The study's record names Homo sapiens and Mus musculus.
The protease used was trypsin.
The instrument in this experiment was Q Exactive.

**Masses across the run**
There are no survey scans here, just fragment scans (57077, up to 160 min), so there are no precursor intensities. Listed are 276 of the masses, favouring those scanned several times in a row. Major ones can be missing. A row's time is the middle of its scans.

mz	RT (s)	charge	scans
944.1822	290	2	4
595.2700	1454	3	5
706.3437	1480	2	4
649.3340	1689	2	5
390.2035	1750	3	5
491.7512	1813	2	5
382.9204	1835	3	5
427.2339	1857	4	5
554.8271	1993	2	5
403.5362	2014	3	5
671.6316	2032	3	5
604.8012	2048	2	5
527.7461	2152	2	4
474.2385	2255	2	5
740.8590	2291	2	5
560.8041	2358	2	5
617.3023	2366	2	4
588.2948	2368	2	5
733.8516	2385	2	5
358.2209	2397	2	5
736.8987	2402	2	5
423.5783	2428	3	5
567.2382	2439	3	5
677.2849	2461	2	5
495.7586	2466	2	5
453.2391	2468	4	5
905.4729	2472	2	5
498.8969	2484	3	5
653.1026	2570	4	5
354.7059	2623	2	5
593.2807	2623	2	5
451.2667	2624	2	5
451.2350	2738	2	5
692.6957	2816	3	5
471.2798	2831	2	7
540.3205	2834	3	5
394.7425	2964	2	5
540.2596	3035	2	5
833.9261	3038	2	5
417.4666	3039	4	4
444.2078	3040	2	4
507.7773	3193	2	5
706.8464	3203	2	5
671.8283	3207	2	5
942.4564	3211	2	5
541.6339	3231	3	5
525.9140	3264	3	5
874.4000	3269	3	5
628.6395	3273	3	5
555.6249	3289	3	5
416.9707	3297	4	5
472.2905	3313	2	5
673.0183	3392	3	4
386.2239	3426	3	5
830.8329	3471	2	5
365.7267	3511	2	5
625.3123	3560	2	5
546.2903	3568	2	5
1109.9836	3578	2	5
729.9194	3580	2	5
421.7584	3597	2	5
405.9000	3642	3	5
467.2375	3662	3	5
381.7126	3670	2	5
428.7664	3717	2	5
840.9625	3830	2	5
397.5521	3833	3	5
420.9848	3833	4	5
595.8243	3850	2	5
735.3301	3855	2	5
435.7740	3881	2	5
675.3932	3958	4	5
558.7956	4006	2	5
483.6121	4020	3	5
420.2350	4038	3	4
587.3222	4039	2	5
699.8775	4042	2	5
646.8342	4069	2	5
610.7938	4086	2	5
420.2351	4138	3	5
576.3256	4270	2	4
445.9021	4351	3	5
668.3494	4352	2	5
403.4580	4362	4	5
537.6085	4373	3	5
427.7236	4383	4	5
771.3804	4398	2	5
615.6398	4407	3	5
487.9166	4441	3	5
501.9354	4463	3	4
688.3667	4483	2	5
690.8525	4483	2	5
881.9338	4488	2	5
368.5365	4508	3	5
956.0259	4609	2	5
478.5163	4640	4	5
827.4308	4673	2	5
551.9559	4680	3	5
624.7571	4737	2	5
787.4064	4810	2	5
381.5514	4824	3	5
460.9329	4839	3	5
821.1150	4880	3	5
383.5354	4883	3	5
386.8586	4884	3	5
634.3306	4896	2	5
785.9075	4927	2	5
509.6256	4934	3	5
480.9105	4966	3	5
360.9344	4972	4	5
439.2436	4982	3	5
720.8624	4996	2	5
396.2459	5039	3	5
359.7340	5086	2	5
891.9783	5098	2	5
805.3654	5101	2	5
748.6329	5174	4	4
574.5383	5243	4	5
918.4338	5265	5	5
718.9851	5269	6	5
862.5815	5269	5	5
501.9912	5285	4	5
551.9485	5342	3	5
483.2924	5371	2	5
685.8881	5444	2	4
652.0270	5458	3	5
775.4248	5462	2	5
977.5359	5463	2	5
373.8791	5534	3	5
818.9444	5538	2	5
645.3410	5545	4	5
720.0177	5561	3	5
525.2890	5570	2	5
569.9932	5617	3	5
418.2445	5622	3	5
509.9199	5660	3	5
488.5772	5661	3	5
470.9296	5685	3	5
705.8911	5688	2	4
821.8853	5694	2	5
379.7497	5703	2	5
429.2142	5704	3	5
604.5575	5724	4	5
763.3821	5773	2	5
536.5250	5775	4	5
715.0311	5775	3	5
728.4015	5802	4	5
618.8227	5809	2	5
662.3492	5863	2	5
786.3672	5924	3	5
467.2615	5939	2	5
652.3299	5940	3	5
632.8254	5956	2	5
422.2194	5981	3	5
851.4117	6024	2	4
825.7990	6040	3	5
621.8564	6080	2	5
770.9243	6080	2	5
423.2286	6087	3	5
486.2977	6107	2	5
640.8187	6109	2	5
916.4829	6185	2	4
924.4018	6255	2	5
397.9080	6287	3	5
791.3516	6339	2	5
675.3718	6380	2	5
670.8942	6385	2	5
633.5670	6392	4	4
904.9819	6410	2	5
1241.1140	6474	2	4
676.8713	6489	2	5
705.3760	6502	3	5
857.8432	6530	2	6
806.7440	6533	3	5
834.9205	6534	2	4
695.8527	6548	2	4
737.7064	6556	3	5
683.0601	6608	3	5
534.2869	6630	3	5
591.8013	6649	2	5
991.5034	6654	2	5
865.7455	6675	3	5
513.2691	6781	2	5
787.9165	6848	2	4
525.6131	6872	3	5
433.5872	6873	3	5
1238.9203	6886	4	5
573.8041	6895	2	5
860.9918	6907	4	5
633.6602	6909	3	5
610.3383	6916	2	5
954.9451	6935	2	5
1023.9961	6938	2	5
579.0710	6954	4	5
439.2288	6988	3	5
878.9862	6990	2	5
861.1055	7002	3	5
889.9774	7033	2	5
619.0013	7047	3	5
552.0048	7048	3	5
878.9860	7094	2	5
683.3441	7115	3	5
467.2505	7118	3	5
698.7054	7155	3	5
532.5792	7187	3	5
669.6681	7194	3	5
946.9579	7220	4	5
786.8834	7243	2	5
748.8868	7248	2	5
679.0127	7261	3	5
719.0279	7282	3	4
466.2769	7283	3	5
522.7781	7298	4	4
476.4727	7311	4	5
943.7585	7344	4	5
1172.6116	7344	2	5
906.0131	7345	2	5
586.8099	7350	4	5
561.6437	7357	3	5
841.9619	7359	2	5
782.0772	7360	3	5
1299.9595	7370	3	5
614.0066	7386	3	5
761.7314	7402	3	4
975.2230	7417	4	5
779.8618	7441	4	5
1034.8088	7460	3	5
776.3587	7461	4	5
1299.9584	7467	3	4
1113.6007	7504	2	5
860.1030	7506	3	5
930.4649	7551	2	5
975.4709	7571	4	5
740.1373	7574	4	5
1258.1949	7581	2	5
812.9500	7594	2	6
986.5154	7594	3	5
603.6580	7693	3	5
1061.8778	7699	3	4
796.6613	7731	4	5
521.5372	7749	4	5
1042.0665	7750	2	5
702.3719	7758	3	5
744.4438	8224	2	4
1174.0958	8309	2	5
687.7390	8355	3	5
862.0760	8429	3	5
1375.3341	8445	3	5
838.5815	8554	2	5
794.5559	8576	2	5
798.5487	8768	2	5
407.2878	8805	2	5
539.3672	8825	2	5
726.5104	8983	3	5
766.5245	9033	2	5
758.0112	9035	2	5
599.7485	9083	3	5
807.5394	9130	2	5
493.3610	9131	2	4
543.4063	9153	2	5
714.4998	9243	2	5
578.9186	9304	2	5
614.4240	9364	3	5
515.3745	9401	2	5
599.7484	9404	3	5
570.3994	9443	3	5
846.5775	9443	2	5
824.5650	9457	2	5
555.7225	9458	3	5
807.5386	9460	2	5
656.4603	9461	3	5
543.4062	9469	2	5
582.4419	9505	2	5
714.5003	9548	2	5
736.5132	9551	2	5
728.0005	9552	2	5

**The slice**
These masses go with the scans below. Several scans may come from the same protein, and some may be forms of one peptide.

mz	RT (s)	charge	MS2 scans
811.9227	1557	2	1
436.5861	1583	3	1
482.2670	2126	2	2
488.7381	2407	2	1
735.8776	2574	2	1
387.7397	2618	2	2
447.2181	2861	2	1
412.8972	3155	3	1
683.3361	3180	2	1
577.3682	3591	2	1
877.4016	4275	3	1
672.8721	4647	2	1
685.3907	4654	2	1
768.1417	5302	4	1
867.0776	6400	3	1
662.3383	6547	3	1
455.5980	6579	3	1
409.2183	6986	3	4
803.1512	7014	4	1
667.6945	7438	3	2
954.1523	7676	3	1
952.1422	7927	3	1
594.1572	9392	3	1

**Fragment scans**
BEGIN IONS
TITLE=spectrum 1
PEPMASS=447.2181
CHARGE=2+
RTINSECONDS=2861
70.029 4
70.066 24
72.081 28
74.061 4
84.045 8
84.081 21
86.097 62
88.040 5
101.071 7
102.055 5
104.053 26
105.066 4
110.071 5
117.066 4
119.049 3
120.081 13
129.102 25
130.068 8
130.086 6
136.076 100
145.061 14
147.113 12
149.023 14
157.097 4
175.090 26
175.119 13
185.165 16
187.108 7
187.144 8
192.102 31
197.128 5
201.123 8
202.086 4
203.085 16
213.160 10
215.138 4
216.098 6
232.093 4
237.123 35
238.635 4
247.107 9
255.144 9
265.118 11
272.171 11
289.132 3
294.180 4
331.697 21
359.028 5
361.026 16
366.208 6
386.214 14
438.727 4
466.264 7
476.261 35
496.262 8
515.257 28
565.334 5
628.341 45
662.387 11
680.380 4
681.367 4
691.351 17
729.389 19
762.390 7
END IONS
Fragment annotation: [(175.12, "y1 +R"), (476.26, "y4 +PFG"), (238.64, "y4 2+"), (691.35, "y6 +SQ"), (762.39, "y7 +A"), (203.09, "b2 +MA"), (175.09, "a2"), (70.07, "immonium P"), (84.05, "immonium Q-NH3"), (101.07, "immonium Q"), (104.05, "immonium M"), (120.08, "immonium F")]
Assignment: MASQPFGR (0.99)
Probable second peptide in the scan: YTIENPR (2+), giving b2 265.12, y2 272.17, y3 386.21, y4 515.26, y5 628.34, y6 729.39

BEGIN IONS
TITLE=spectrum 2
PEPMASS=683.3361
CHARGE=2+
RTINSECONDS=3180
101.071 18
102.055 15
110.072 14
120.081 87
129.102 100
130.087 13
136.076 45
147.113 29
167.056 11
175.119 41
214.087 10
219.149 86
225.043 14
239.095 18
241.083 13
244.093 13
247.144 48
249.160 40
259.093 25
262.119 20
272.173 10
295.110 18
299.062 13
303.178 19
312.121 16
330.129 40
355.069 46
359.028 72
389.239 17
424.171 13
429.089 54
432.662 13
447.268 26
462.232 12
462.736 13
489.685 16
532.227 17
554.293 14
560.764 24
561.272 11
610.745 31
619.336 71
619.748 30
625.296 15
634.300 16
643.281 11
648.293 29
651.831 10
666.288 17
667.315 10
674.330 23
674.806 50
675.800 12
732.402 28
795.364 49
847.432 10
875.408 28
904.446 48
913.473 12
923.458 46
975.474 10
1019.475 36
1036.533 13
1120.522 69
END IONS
Fragment annotation: [(175.12, "y1 +R"), (303.18, "y2 +Q"), (648.29, "y5 +SEE"), (795.36, "y6 +F"), (923.46, "y7 +K"), (462.23, "y7 2+"), (1036.53, "y8 +I"), (554.29, "y9 2+ +A"), (259.09, "b2 +EE"), (330.13, "b3 +A"), (241.08, "b2-H2O"), (312.12, "b3-H2O"), (102.06, "a1"), (674.33, "p-H2O 2+"), (101.07, "immonium Q"), (120.08, "immonium F"), (462.74, "y7 2+ isotope")]
Assignment: EEAIKFSEEQR (0.99)

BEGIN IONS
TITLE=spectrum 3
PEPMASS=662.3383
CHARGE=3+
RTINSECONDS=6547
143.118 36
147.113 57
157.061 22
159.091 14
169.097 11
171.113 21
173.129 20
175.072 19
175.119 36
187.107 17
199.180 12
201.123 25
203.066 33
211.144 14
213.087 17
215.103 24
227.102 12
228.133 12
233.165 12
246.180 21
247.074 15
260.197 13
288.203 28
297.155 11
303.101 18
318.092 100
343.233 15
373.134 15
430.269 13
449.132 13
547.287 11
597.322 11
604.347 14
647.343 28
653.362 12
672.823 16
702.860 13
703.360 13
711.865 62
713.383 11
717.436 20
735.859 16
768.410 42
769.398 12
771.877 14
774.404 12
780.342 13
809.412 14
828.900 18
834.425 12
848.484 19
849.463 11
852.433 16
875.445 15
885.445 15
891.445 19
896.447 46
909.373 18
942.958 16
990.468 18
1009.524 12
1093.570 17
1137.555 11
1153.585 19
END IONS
Fragment annotation: [(147.11, "y1 +K"), (246.18, "y2 +V"), (343.23, "y3 +P"), (430.27, "y4 +S"), (774.40, "y7 +SQE"), (875.45, "y8 +T"), (990.47, "y9 +D"), (1137.56, "y10 +F"), (604.35, "b5"), (717.44, "b6 +L"), (848.48, "b7 +M")]
Assignment: KQALYLMFDTSQESPVK (0.99)

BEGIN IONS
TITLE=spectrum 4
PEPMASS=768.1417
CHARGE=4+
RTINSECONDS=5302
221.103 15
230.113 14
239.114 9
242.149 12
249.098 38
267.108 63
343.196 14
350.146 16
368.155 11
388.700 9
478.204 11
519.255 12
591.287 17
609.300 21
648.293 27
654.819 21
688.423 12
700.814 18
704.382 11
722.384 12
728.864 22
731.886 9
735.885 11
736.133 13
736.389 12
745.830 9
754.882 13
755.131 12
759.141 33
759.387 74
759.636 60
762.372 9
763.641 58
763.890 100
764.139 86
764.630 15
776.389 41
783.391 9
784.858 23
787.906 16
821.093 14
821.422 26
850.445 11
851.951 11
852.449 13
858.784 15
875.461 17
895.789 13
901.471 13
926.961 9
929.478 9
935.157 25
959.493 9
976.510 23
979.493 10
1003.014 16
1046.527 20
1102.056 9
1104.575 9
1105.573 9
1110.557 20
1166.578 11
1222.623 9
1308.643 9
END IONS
Fragment annotation: [(519.26, "y4"), (648.29, "y5 +E"), (776.39, "y6 +K"), (388.70, "y6 2+"), (875.46, "y7 +V"), (976.51, "y8 +T"), (1104.58, "y9 +Q"), (787.91, "y13 2+"), (851.95, "y14 2+ +K"), (959.49, "y16 2+ +SQ"), (1003.01, "y17 2+ +S"), (1046.53, "y18 2+ +S"), (1110.56, "y19 2+ +Q"), (783.39, "y20 3+ +Q"), (821.09, "y21 3+ +L"), (858.78, "y22 3+ +L"), (901.47, "y23 3+ +Q"), (935.16, "y24 3+ +T"), (735.89, "y25 4+ +H"), (267.11, "b2 +EH"), (368.16, "b3 +T"), (609.30, "b5 +QL"), (722.38, "b6 +L"), (850.45, "b7 +Q"), (926.96, "b16 2+"), (1102.06, "y19-NH3 2+"), (1222.62, "y21-NH3 2+"), (249.10, "b2-H2O"), (350.15, "b3-H2O"), (478.20, "b4-H2O"), (591.29, "b5-H2O"), (704.38, "b6-H2O"), (239.11, "a2"), (763.64, "p-H2O 4+"), (763.89, "p-NH3 4+"), (230.11, "int(TQ)"), (242.15, "int(QL)"), (343.20, "int(TQL)"), (736.13, "y25 4+ isotope"), (736.39, "y25 4+ 2nd isotope"), (764.14, "p-NH3 4+ isotope"), (821.42, "y21 3+ isotope"), (852.45, "y14 2+ isotope"), (1105.57, "y9 isotope")]
Assignment: EHTQLLQQSSSQKDEILQTVKEEQSR (0.99)

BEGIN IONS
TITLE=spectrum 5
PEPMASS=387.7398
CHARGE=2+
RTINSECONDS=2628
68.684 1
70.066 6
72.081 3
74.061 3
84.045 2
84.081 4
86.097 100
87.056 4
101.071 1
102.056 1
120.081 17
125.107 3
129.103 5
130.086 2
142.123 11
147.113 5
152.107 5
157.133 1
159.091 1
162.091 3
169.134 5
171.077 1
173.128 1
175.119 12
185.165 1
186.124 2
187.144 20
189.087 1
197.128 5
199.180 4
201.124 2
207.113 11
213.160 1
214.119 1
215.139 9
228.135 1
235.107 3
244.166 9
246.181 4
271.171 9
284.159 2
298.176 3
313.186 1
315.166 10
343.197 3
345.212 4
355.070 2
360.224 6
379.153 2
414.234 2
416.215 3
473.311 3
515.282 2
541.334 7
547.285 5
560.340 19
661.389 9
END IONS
Fragment annotation: [(147.11, "y1 +K"), (246.18, "y2 +V"), (360.22, "y3 +N"), (473.31, "y4 +L"), (560.34, "y5 +S"), (661.39, "y6 +T"), (215.14, "b2 +LT"), (129.10, "y1-H2O"), (130.09, "y1-NH3"), (343.20, "y3-NH3"), (197.13, "b2-H2O"), (284.16, "b3-H2O"), (187.14, "a2"), (171.08, "int(TS-H2O)"), (173.13, "int(SL-CO)"), (186.12, "int(NV-CO)"), (189.09, "int(TS)"), (201.12, "int(SL)"), (214.12, "int(NV)"), (228.14, "int(LN)"), (315.17, "int(SLN)"), (414.23, "int(SLNV)"), (416.22, "int(TSLN)"), (72.08, "immonium V"), (74.06, "immonium T"), (84.08, "immonium K-NH3"), (86.10, "immonium L/I"), (87.06, "immonium N")]
Assignment: LTSLNVK (0.99)

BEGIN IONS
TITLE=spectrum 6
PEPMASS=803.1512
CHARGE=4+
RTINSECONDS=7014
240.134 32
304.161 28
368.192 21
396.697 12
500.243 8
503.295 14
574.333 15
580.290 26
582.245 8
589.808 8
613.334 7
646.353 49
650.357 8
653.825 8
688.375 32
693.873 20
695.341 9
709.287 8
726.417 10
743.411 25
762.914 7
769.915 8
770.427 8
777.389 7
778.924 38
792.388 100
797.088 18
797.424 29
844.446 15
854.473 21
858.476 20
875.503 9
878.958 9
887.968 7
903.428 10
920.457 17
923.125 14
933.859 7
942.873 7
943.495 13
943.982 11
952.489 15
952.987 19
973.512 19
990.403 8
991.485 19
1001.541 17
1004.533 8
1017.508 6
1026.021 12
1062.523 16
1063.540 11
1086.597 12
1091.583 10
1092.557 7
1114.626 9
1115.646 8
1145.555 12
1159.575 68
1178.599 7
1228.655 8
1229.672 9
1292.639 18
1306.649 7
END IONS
Fragment annotation: [(304.16, "y2 +ER"), (582.25, "y4 +YD"), (695.34, "y5 +L"), (792.39, "y6 +P"), (396.70, "y6 2+"), (920.46, "y7 +Q"), (991.49, "y8 +A"), (1062.52, "y9 +A"), (1159.58, "y10 +P"), (580.29, "y10 2+"), (1306.65, "y11 +F"), (653.83, "y11 2+"), (693.87, "b12 2+"), (743.41, "b13 2+ +V"), (778.92, "b14 2+ +A"), (844.45, "b15 2+ +M"), (887.97, "b16 2+ +S"), (952.49, "b17 2+ +E"), (1026.02, "b18 2+ +F"), (903.43, "y7-NH3"), (240.13, "b2-H2O"), (769.92, "b14-H2O 2+"), (878.96, "b16-H2O 2+"), (943.98, "b17-NH3 2+"), (1017.51, "b18-NH3 2+"), (368.19, "int(PAAQ)"), (952.99, "b17 2+ isotope")]
Assignment: EKPLIQHPIDSQVAMSEFPAAQPLYDER (0.99)

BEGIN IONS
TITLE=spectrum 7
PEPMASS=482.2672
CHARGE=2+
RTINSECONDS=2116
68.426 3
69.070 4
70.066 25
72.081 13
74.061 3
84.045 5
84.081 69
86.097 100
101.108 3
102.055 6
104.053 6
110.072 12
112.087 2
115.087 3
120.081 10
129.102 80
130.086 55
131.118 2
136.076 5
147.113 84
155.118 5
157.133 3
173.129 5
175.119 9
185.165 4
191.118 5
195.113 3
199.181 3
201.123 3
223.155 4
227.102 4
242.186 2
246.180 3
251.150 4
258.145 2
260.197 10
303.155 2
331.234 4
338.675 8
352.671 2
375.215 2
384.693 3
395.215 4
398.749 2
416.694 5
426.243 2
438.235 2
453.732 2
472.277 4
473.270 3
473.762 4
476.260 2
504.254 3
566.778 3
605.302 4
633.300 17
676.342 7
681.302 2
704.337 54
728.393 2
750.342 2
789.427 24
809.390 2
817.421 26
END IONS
Fragment annotation: [(147.11, "y1 +K"), (260.20, "y2 +I"), (331.23, "y3 +A"), (375.22, "b3 +AFR"), (504.25, "b4 +E"), (633.30, "b5 +E"), (704.34, "b6 +A"), (352.67, "b6 2+"), (817.42, "b7 +I"), (129.10, "y1-H2O"), (130.09, "y1-NH3"), (242.19, "y2-H2O"), (728.39, "y6-NH3"), (438.24, "y7-NH3 2+"), (191.12, "a2"), (476.26, "a4"), (605.30, "a5"), (676.34, "a6"), (789.43, "a7"), (84.05, "immonium E-H2O"), (84.08, "immonium K-NH3"), (86.10, "immonium L/I"), (101.11, "immonium K"), (102.06, "immonium E"), (112.09, "immonium R-NH3"), (120.08, "immonium F")]
Assignment: AFREEAIK (0.99)

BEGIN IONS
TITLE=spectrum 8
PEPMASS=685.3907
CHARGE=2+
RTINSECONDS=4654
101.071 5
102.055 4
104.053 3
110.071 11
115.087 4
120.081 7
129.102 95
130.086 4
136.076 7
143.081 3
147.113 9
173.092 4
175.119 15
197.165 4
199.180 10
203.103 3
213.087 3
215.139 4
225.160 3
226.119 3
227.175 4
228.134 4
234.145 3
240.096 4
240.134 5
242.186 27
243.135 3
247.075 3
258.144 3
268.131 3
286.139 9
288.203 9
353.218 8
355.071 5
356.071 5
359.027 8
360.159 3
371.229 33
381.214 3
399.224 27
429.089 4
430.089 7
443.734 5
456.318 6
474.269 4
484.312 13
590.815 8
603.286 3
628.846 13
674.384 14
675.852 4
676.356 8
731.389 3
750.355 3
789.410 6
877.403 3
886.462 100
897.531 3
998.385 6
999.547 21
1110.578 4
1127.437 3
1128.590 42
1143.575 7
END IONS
Fragment annotation: [(175.12, "y1 +R"), (288.20, "y2 +L"), (474.27, "y4 +GE"), (674.38, "y6 +TV"), (789.41, "y7 +D"), (886.46, "y8 +P"), (443.73, "y8 2+"), (999.55, "y9 +L"), (1128.59, "y10 +E"), (628.85, "y11 2+ +K"), (242.19, "b2 +LK"), (371.23, "b3 +E"), (484.31, "b4 +L"), (399.22, "b7 2+ +PDT"), (1110.58, "y10-H2O"), (225.16, "b2-NH3"), (353.22, "b3-H2O"), (456.32, "a4"), (213.09, "int(PD)"), (215.14, "int(EL-CO)"), (240.13, "int(KE-H2O)"), (243.14, "int(EL)"), (258.14, "int(KE)"), (268.13, "int(VGE-H2O)"), (286.14, "int(VGE)"), (102.06, "immonium E")]
Assignment: LKELPDTVGELR (0.99)

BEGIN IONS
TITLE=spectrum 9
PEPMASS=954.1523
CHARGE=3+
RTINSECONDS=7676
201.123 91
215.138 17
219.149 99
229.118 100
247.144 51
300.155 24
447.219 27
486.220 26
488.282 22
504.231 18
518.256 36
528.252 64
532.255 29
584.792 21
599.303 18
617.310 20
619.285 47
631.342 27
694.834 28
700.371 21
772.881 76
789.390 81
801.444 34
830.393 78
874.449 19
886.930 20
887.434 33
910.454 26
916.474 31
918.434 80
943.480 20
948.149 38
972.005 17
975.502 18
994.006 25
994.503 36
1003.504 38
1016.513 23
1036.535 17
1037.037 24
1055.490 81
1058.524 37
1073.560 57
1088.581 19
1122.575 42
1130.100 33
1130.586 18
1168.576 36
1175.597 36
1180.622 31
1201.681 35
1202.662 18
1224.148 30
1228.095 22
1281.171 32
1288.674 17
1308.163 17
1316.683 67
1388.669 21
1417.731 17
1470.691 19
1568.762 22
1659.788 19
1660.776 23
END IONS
Fragment annotation: [(532.26, "y4"), (619.29, "y5 +S"), (789.39, "y7 +GL"), (918.43, "y8 +E"), (1055.49, "y9 +H"), (528.25, "y9 2+"), (1168.58, "y10 +L"), (584.79, "y10 2+"), (1388.67, "y12 +GY"), (694.83, "y12 2+"), (772.88, "y14 2+ +GV"), (1659.79, "y15 +N[+0.9840]"), (830.39, "y15 2+"), (886.93, "y16 2+ +L"), (943.48, "y17 2+ +L"), (994.01, "y18 2+ +T"), (1058.52, "y19 2+ +E"), (1122.58, "y20 2+ +K"), (201.12, "b2 +LS"), (504.23, "b5 +DST"), (617.31, "b6 +L"), (874.45, "b8 +KE"), (975.50, "b9 +T"), (1088.58, "b10 +L"), (1201.68, "b11 +L"), (1316.68, "b12 +N[+0.9840]"), (972.01, "b18 2+"), (1036.54, "b19 2+ +E"), (1470.69, "y13-NH3"), (486.22, "b5-H2O"), (599.30, "b6-H2O"), (948.15, "p-H2O 3+"), (215.14, "int(TL)"), (229.12, "int(LN[+0.9840])"), (300.16, "int(EGL)"), (887.43, "y16 2+ isotope"), (994.50, "y18 2+ isotope"), (1037.04, "b19 2+ isotope")]
Assignment: LSDSTLKETLLN[+0.9840]GVGYLHEGLSPMER (0.99)

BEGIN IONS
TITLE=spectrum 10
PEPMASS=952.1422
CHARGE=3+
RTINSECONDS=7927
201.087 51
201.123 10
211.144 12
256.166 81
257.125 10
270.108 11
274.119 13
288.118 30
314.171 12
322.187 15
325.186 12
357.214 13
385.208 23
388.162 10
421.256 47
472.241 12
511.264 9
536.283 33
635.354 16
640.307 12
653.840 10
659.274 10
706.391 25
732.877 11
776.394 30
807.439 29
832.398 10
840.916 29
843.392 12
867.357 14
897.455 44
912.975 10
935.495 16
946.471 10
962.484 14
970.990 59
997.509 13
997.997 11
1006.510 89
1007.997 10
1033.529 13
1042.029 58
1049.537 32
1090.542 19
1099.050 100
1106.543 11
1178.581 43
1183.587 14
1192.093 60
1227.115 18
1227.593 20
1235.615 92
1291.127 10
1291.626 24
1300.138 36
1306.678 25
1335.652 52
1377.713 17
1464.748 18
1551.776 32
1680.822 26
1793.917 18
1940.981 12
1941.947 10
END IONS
Fragment annotation: [(322.19, "y2 +FR"), (421.26, "y3 +V"), (536.28, "y4 +D"), (635.35, "y5 +V"), (706.39, "y6 +A"), (807.44, "y7 +T"), (935.50, "y8 +Q"), (1049.54, "y9 +N"), (1178.58, "y10 +E"), (1306.68, "y11 +K"), (653.84, "y11 2+"), (1377.71, "y12 +A"), (1464.75, "y13 +S"), (732.88, "y13 2+"), (1551.78, "y14 +S"), (776.39, "y14 2+"), (1680.82, "y15 +E"), (840.92, "y15 2+"), (1793.92, "y16 +L"), (897.46, "y16 2+"), (1940.98, "y17 +F"), (970.99, "y17 2+"), (1006.51, "y18 2+ +A"), (1042.03, "y19 2+ +A"), (1099.05, "y20 2+ +N"), (1192.09, "y21 2+ +W"), (1235.62, "y22 2+ +S"), (1300.14, "y23 2+ +E"), (1335.65, "y24 2+ +A"), (256.17, "b3 +ALA"), (385.21, "b4 +E"), (472.24, "b5 +S"), (843.39, "b8 +WNA"), (832.40, "y15-NH3 2+"), (962.48, "y17-NH3 2+"), (997.51, "y18-H2O 2+"), (998.00, "y18-NH3 2+"), (1033.53, "y19-NH3 2+"), (1090.54, "y20-NH3 2+"), (1183.59, "y21-NH3 2+"), (1291.13, "y23-H2O 2+"), (1291.63, "y23-NH3 2+"), (640.31, "b6-H2O"), (357.21, "a4"), (946.47, "p-NH3 3+"), (201.09, "int(AE)"), (257.13, "int(NAA)"), (270.11, "int(AES-H2O)"), (274.12, "int(SW)"), (288.12, "int(AES)"), (314.17, "int(LAE)"), (388.16, "int(SWN)")]
Assignment: ALAESWNAAFLESSAKENQTAVDVFR (0.99)

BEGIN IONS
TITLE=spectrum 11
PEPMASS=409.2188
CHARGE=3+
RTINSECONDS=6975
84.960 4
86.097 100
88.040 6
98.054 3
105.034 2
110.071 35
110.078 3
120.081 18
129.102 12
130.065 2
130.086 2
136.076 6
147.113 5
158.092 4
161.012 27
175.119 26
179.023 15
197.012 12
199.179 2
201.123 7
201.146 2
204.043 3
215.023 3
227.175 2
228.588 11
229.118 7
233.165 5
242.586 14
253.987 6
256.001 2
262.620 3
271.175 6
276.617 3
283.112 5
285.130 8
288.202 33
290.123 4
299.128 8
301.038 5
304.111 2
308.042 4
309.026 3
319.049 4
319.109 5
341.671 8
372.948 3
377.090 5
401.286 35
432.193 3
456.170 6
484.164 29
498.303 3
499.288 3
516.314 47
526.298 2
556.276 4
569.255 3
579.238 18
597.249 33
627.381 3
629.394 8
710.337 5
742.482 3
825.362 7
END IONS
Fragment annotation: no assignments
Assignment: no peptide assigned

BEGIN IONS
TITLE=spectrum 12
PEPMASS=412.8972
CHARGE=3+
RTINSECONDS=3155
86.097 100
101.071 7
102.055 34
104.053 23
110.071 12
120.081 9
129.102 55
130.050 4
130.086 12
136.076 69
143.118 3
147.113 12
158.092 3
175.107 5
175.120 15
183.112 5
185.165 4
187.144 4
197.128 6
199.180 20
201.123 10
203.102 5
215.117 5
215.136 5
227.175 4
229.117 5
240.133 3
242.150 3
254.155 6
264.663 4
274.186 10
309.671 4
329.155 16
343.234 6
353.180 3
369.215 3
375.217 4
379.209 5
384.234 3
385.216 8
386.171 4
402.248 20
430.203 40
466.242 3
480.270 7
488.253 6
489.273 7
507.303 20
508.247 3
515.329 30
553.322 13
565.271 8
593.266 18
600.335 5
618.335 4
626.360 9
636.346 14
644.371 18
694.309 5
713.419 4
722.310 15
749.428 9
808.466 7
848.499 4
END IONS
Fragment annotation: [(147.11, "y1 +K"), (507.30, "y4 +GFR"), (254.16, "y4 2+"), (636.35, "y5 +E"), (749.43, "y6 +L"), (375.22, "y6 2+"), (848.50, "y7 +V"), (489.27, "y8 2+ +E"), (553.32, "y9 2+ +K"), (369.22, "y9 3+"), (488.25, "b4"), (129.10, "y1-H2O"), (130.09, "y1-NH3"), (618.34, "y5-H2O"), (309.67, "y5-H2O 2+"), (480.27, "y8-H2O 2+"), (86.10, "immonium L/I"), (102.06, "immonium E"), (104.05, "immonium M"), (120.08, "immonium F")]
Assignment: MKEVLEGFRK (0.99)
Probable second peptide in the scan: RGDTYELQVR (3+), giving y1 175.12, y2 274.19, b3 329.16, y3 402.25, b4 430.20, y4 515.33, b5 593.27, y5 644.37, b6 722.31

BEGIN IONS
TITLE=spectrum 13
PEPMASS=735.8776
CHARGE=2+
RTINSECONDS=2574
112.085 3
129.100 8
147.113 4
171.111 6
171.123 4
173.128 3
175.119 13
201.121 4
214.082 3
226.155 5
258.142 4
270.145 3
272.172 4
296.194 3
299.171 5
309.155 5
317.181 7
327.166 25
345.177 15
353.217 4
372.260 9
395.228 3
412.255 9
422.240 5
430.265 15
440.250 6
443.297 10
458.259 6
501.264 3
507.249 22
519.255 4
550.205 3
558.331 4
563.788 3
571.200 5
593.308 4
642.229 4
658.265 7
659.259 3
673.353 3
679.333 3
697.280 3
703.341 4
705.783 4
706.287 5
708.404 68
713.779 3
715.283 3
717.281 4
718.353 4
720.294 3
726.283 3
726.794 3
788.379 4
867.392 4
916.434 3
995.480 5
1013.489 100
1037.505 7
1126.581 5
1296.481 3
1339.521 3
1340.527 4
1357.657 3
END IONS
Fragment annotation: [(147.11, "y1 +K"), (372.26, "y3 +PK"), (443.30, "y4 +A"), (558.33, "y5 +D"), (673.35, "y6 +D"), (788.38, "y7 +D"), (916.43, "y8 +Q"), (1013.49, "y9 +P"), (507.25, "y9 2+"), (1126.58, "y10 +L"), (563.79, "y10 2+"), (1357.66, "y13 +GSS"), (679.33, "y13 2+"), (171.11, "b2 +IG"), (258.14, "b3 +S"), (345.18, "b4 +S"), (458.26, "b5 +L"), (129.10, "y1-H2O"), (995.48, "y9-H2O"), (327.17, "b4-H2O"), (440.25, "b5-H2O"), (317.18, "a4"), (430.27, "a5"), (173.13, "int(SL-CO)"), (201.12, "int(SL)"), (226.16, "int(PK)"), (571.20, "int(PQDDD)")]
Assignment: IGSSLPQDDDAPKK (0.99)

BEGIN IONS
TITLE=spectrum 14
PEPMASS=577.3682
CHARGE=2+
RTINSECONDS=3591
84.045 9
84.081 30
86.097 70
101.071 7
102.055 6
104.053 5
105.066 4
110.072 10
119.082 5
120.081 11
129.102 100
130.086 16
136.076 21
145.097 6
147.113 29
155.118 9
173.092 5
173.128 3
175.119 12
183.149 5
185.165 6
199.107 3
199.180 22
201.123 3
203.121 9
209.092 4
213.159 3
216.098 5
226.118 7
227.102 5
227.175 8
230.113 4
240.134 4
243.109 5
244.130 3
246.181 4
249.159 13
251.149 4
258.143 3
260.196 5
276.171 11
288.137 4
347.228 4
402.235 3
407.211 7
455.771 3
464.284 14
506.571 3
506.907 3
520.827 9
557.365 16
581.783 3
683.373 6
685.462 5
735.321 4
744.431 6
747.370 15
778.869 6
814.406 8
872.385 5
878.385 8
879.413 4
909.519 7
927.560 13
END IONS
Fragment annotation: [(147.11, "y1 +K"), (260.20, "y2 +L"), (347.23, "y3 +S"), (557.37, "y5 +PL"), (685.46, "y6 +K"), (927.56, "y8 +NQ"), (464.28, "y8 2+"), (520.83, "y9 2+ +L"), (227.18, "b2 +LL"), (129.10, "y1-H2O"), (130.09, "y1-NH3"), (455.77, "y8-NH3 2+"), (199.18, "a2"), (84.05, "immonium Q-NH3"), (84.08, "immonium K-NH3"), (86.10, "immonium L/I"), (101.07, "immonium Q")]
Assignment: LLNQKPLSLK (0.99)

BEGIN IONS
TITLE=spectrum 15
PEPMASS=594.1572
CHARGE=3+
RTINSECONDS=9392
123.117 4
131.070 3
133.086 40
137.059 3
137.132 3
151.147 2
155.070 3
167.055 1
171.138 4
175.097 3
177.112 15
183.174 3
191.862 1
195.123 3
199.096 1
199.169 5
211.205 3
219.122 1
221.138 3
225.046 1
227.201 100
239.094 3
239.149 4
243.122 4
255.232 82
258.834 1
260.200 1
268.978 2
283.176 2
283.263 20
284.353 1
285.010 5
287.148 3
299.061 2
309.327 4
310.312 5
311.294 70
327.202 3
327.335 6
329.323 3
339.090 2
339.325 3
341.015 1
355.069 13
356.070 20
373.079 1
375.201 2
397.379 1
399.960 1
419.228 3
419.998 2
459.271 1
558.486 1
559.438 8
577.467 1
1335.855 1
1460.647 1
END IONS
Fragment annotation: no assignments
Assignment: none found

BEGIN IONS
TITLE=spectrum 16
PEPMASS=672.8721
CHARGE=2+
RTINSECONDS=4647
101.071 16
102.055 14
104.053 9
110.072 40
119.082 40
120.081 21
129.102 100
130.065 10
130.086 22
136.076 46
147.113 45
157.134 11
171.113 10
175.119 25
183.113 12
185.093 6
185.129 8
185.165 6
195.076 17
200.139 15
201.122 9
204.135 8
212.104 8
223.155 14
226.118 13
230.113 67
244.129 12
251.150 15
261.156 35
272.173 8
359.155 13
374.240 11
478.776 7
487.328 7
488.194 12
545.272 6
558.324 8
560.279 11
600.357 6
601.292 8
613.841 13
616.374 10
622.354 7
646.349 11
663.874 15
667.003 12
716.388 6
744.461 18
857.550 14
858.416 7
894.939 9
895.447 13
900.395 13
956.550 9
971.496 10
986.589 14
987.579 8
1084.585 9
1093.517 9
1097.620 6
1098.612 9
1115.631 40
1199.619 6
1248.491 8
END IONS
Fragment annotation: [(147.11, "y1 +K"), (261.16, "y2 +N"), (374.24, "y3 +L"), (487.33, "y4 +L"), (616.37, "y5 +E"), (744.46, "y6 +K"), (857.55, "y7 +L"), (986.59, "y8 +E"), (1115.63, "y9 +E"), (558.32, "y9 2+"), (622.35, "y10 2+ +Q"), (230.11, "b2 +TQ"), (359.16, "b3 +E"), (488.19, "b4 +E"), (601.29, "b5 +L"), (858.42, "b7 +KE"), (971.50, "b8 +L"), (1084.59, "b9 +L"), (129.10, "y1-H2O"), (130.09, "y1-NH3"), (244.13, "y2-NH3"), (1097.62, "y9-H2O"), (1098.61, "y9-NH3"), (613.84, "y10-NH3 2+"), (212.10, "b2-H2O"), (663.87, "p-H2O 2+"), (101.07, "immonium Q"), (102.06, "immonium E")]
Assignment: TQEELKELLNK (0.99)

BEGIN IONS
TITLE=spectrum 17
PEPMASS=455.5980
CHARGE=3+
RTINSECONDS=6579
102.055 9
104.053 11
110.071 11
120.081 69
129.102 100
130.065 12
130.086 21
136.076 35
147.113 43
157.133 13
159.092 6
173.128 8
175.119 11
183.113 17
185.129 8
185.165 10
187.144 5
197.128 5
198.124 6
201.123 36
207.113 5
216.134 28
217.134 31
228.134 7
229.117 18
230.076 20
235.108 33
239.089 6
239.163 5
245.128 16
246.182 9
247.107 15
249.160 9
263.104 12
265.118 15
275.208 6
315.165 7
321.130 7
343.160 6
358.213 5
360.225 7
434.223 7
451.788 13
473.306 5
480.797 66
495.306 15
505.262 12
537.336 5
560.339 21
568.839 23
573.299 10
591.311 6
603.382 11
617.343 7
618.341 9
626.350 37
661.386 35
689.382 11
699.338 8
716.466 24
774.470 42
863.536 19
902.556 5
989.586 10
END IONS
Against scan 5, this peptide measures about 590.31 Da heavier. Recurring here: that scan's y1, y2, y3, y4, y5 and y6.
Fragment annotation: [(147.11, "y1 +K"), (246.18, "y2 +V"), (360.23, "y3 +N"), (473.31, "y4 +L"), (560.34, "y5 +S"), (661.39, "y6 +T"), (774.47, "y7 +L"), (902.56, "y8 +K"), (451.79, "y8 2+"), (989.59, "y9 +S"), (495.31, "y9 2+"), (568.84, "y10 2+ +F"), (626.35, "y11 2+ +D"), (229.12, "b2 +ID"), (591.31, "b5 +FSK"), (129.10, "y1-H2O"), (130.09, "y1-NH3"), (617.34, "y11-H2O 2+"), (573.30, "b5-H2O"), (201.12, "a2"), (315.17, "int(SLN)"), (120.08, "immonium F")]
Assignment: IDFSKLTSLNVK (0.99)

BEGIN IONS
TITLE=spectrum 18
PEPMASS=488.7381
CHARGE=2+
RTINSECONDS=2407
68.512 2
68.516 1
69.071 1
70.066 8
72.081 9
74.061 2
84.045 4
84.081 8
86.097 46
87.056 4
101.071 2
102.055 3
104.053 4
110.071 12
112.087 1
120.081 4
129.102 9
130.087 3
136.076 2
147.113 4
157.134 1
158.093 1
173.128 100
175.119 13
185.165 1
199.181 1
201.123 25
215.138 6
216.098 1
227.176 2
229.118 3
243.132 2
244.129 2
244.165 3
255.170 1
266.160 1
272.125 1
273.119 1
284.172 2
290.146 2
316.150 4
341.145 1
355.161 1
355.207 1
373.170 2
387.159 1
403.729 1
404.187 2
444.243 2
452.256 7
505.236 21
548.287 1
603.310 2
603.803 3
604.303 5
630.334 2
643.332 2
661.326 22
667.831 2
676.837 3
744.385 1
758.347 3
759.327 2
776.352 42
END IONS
Fragment annotation: [(175.12, "y1 +R"), (290.15, "y2 +D"), (404.19, "y3 +N"), (505.24, "y4 +T"), (604.30, "y5 +V"), (661.33, "y6 +G"), (776.35, "y7 +D"), (201.12, "b2 +SL"), (316.15, "b3 +D"), (373.17, "b4 +G"), (158.09, "y1-NH3"), (273.12, "y2-NH3"), (387.16, "y3-NH3"), (758.35, "y7-H2O"), (759.33, "y7-NH3"), (355.16, "b4-H2O"), (173.13, "a2"), (216.10, "int(TN)"), (229.12, "int(LD)"), (272.13, "int(DGV)"), (72.08, "immonium V"), (74.06, "immonium T"), (86.10, "immonium L/I"), (87.06, "immonium N"), (112.09, "immonium R-NH3")]
Assignment: SLDGVTNDR (0.99)

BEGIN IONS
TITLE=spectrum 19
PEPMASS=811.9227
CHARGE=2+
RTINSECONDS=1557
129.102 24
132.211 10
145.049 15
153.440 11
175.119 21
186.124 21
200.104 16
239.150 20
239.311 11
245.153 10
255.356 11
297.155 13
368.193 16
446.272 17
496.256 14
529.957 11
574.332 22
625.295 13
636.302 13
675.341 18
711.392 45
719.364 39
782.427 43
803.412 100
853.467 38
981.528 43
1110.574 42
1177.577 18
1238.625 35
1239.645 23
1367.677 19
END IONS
Fragment annotation: [(175.12, "y1 +R"), (446.27, "y4 +ASL"), (574.33, "y5 +Q"), (711.39, "y6 +H"), (782.43, "y7 +A"), (853.47, "y8 +A"), (981.53, "y9 +Q"), (1110.57, "y10 +E"), (1238.63, "y11 +Q"), (719.36, "y13 2+ +AQ"), (186.12, "b2 +GK"), (1177.58, "b11"), (675.34, "y12-NH3 2+"), (239.15, "b3-H2O"), (368.19, "b4-NH3"), (496.26, "b5-NH3"), (625.30, "b6-NH3"), (803.41, "p-NH3 2+"), (200.10, "int(AQ)")]
Assignment: GKAQQEQAAHQASLR (0.99)

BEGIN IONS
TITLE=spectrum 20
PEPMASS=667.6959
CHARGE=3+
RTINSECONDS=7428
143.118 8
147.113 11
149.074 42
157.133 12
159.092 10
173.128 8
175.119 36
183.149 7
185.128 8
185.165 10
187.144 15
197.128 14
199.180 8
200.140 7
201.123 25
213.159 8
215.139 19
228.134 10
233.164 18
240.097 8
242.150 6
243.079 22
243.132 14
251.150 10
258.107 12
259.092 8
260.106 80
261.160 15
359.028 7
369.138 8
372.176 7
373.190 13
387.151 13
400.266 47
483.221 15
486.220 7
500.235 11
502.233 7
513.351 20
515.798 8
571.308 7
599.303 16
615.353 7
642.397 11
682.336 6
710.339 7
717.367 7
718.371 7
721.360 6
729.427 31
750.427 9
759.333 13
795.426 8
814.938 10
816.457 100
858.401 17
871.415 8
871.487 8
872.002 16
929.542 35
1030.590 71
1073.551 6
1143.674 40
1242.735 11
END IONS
Fragment annotation: [(175.12, "y1 +R"), (400.27, "y3 +PK"), (513.35, "y4 +I"), (642.40, "y5 +E"), (729.43, "y6 +S"), (816.46, "y7 +S"), (929.54, "y8 +I"), (1030.59, "y9 +T"), (515.80, "y9 2+"), (1143.67, "y10 +L"), (1242.74, "y11 +V"), (750.43, "y13 2+ +EQ"), (871.49, "y15 2+ +LE"), (260.11, "b2 +MQ"), (373.19, "b3 +L"), (502.23, "b4 +E"), (759.33, "b6 +EQ"), (858.40, "b7 +V"), (243.08, "b2-NH3"), (173.13, "int(IS-CO)"), (185.17, "int(VL-CO)"), (187.14, "int(LT-CO)"), (197.13, "int(LT-H2O)"), (200.14, "int(QV-CO)"), (201.12, "int(IS)"), (213.16, "int(VL)"), (215.14, "int(LT)"), (228.13, "int(QV)"), (240.10, "int(EQ-H2O)"), (242.15, "int(QL)"), (243.13, "int(LE)"), (258.11, "int(EQ)"), (259.09, "int(EE)"), (369.14, "int(EEQ-H2O)"), (372.18, "int(LEE)"), (387.15, "int(EEQ)"), (486.22, "int(EEQV)"), (500.24, "int(QLEE)")]
Assignment: MQLEEQVLTISSEIPKR (0.99)

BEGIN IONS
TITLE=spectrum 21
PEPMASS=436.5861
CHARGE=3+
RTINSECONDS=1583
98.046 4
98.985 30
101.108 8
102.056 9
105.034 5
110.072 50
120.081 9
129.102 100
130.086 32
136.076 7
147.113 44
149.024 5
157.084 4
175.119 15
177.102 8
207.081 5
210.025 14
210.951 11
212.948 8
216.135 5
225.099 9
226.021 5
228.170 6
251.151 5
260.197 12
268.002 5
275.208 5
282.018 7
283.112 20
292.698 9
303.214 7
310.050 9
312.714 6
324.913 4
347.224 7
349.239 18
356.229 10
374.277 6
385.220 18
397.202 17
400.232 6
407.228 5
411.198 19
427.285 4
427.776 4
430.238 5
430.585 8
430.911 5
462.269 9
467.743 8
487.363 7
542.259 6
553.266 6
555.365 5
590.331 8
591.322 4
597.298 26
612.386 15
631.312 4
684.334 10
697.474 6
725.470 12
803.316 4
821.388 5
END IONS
Fragment annotation: [(147.11, "y1 +K"), (275.21, "y2 +K"), (374.28, "y3 +V"), (487.36, "y4 +I"), (312.71, "y5 2+ +H"), (356.23, "y6 2+ +S"), (462.27, "y8 2+ +PD"), (385.22, "b3 +LRD"), (597.30, "b5 +PD"), (684.33, "b6 +S"), (821.39, "b7 +H"), (411.20, "b7 2+"), (467.74, "b8 2+ +I"), (129.10, "y1-H2O"), (130.09, "y1-NH3"), (347.22, "y6-H2O 2+"), (430.59, "p-H2O 3+"), (430.91, "p-NH3 3+"), (101.11, "immonium K"), (110.07, "immonium H")]
Assignment: LRDPDSHIVKK (0.99)

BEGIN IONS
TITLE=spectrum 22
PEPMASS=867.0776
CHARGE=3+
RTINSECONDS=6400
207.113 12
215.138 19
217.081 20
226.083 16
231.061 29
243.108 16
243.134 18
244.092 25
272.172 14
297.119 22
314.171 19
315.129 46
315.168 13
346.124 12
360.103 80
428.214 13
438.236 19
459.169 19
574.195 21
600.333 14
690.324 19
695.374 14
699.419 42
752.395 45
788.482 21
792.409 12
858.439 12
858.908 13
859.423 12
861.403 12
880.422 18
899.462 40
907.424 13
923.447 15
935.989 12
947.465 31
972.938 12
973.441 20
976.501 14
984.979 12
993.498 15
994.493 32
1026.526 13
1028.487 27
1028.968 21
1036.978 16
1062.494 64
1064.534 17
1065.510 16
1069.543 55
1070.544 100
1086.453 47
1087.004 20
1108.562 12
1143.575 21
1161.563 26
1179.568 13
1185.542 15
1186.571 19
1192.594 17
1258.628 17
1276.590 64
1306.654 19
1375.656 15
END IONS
Fragment annotation: [(792.41, "y7"), (923.45, "y8 +M"), (994.49, "y9 +A"), (1306.65, "y12 +AQL"), (907.42, "y17 2+"), (972.94, "y18 2+ +M"), (1036.98, "y19 2+ +Q"), (244.09, "b2 +EN"), (315.13, "b3 +A"), (428.21, "b4 +L"), (226.08, "b2-H2O"), (297.12, "b3-H2O"), (861.40, "p-NH3 3+"), (973.44, "y18 2+ isotope")]
Assignment: ENALVQMADGNQAQLAMSHLNGHK, carrying a sodium ion in place of a proton (+21.982 Da) at an undetermined site (0.40)

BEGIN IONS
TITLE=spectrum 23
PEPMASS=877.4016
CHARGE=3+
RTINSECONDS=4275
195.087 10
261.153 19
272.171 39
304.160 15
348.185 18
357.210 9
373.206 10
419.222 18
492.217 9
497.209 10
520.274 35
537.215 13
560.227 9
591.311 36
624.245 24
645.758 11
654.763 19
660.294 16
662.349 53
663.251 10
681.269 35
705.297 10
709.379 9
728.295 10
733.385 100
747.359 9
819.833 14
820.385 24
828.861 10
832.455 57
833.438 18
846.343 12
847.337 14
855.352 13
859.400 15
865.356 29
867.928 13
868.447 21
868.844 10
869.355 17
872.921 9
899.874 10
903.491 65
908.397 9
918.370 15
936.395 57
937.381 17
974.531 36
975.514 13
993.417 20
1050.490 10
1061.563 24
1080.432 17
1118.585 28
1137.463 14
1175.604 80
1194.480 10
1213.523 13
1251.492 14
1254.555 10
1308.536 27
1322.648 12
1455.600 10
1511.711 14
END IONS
Fragment annotation: [(261.15, "y3 +GGK"), (348.19, "y4 +S"), (419.22, "y5 +A"), (520.27, "y6 +T"), (591.31, "y7 +A"), (662.35, "y8 +A"), (733.39, "y9 +A"), (832.46, "y10 +V"), (903.49, "y11 +A"), (974.53, "y12 +A"), (1061.56, "y13 +S"), (1118.59, "y14 +G"), (1175.60, "y15 +G"), (1322.65, "y16 +F"), (747.36, "y19 2+ +GGG"), (195.09, "b2 +HG"), (537.22, "b8"), (624.25, "b9 +S"), (681.27, "b10 +G"), (865.36, "b12 +PS"), (936.40, "b13 +A"), (993.42, "b14 +G"), (497.21, "b14 2+"), (1080.43, "b15 +S"), (1137.46, "b16 +G"), (1194.48, "b17 +G"), (1251.49, "b18 +G"), (1308.54, "b19 +G"), (654.76, "b19 2+"), (1455.60, "b20 +F"), (728.30, "b20 2+"), (899.87, "b25 2+"), (663.25, "b10-H2O"), (847.34, "b12-H2O"), (918.37, "b13-H2O"), (560.23, "b16-H2O 2+"), (645.76, "b19-H2O 2+"), (819.83, "b23-H2O 2+"), (855.35, "b24-H2O 2+"), (908.40, "a13")]
Assignment: HGGGGGGGSGPSAGSGGGGFGGSAAVAAATASGGK (0.99)

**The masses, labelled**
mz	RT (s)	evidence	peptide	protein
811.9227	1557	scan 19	GKAQQEQAAHQASLR	TACC2
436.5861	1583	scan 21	LRDPDSHIVKK	KIFBP
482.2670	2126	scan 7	AFREEAIK	XRCC5
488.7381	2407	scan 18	SLDGVTNDR	DHCR7
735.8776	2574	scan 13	IGSSLPQDDDAPKK	TACC2
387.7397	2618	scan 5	LTSLNVK	PTBP1 (or a close relative)
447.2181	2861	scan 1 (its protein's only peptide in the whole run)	MASQPFGR	EEF2K (rests on one peptide)
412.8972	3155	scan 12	MKEVLEGFRK	TACC2
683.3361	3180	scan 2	EEAIKFSEEQR	XRCC5
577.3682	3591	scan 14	LLNQKPLSLK	LRSAM1
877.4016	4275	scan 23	HGGGGGGGSGPSAGSGGGGFGGSAAVAAATASGGK	SUZ12
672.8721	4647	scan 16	TQEELKELLNK	KDM1A
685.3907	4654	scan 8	LKELPDTVGELR	LRSAM1
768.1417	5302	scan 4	EHTQLLQQSSSQKDEILQTVKEEQSR	LRSAM1
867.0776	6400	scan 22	ENALVQMADGNQAQLAMSHLNGHK + a sodium ion in place of a proton (+21.982 Da) (site open) (only a guess)	PTBP1, if the peptide is right
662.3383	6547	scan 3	KQALYLMFDTSQESPVK	TACC2
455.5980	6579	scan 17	IDFSKLTSLNVK	PTBP1 (or a close relative)
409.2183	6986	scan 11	unknown	-
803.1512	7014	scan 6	EKPLIQHPIDSQVAMSEFPAAQPLYDER	DIAPH2
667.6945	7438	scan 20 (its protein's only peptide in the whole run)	MQLEEQVLTISSEIPKR	RINT1 (rests on one peptide)
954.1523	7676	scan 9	LSDSTLKETLLN[+0.9840]GVGYLHEGLSPMER	SNRNP200
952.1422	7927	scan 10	ALAESWNAAFLESSAKENQTAVDVFR	RHEB
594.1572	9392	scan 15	unknown	-

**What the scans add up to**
- Scans 2 and 7: 2 peptides of X-ray repair cross-complementing protein 5 (XRCC5, P13010). These scans cover residues 641-654 of its 732 residues.
- Scans 3, 12, 13 and 19: 4 peptides of Transforming acidic coiled-coil-containing protein 2 (TACC2, O95359). These scans cover residues 2531-2560, 2842-2851 and 2897-2911 of its 2948 residues.
- Scans 4, 8 and 14: 3 peptides of E3 ubiquitin-protein ligase LRSAM1 (LRSAM1, Q6UWE0). These scans cover residues 139-150, 280-305 and 555-564 of its 723 residues.
- Scans 5 and 17: 2 peptides of Polypyrimidine tract-binding protein 1 (PTBP1, P26599). These scans cover residues 255-266 of its 557 residues. Each could also come from a close relative. Scan 22 may belong here too.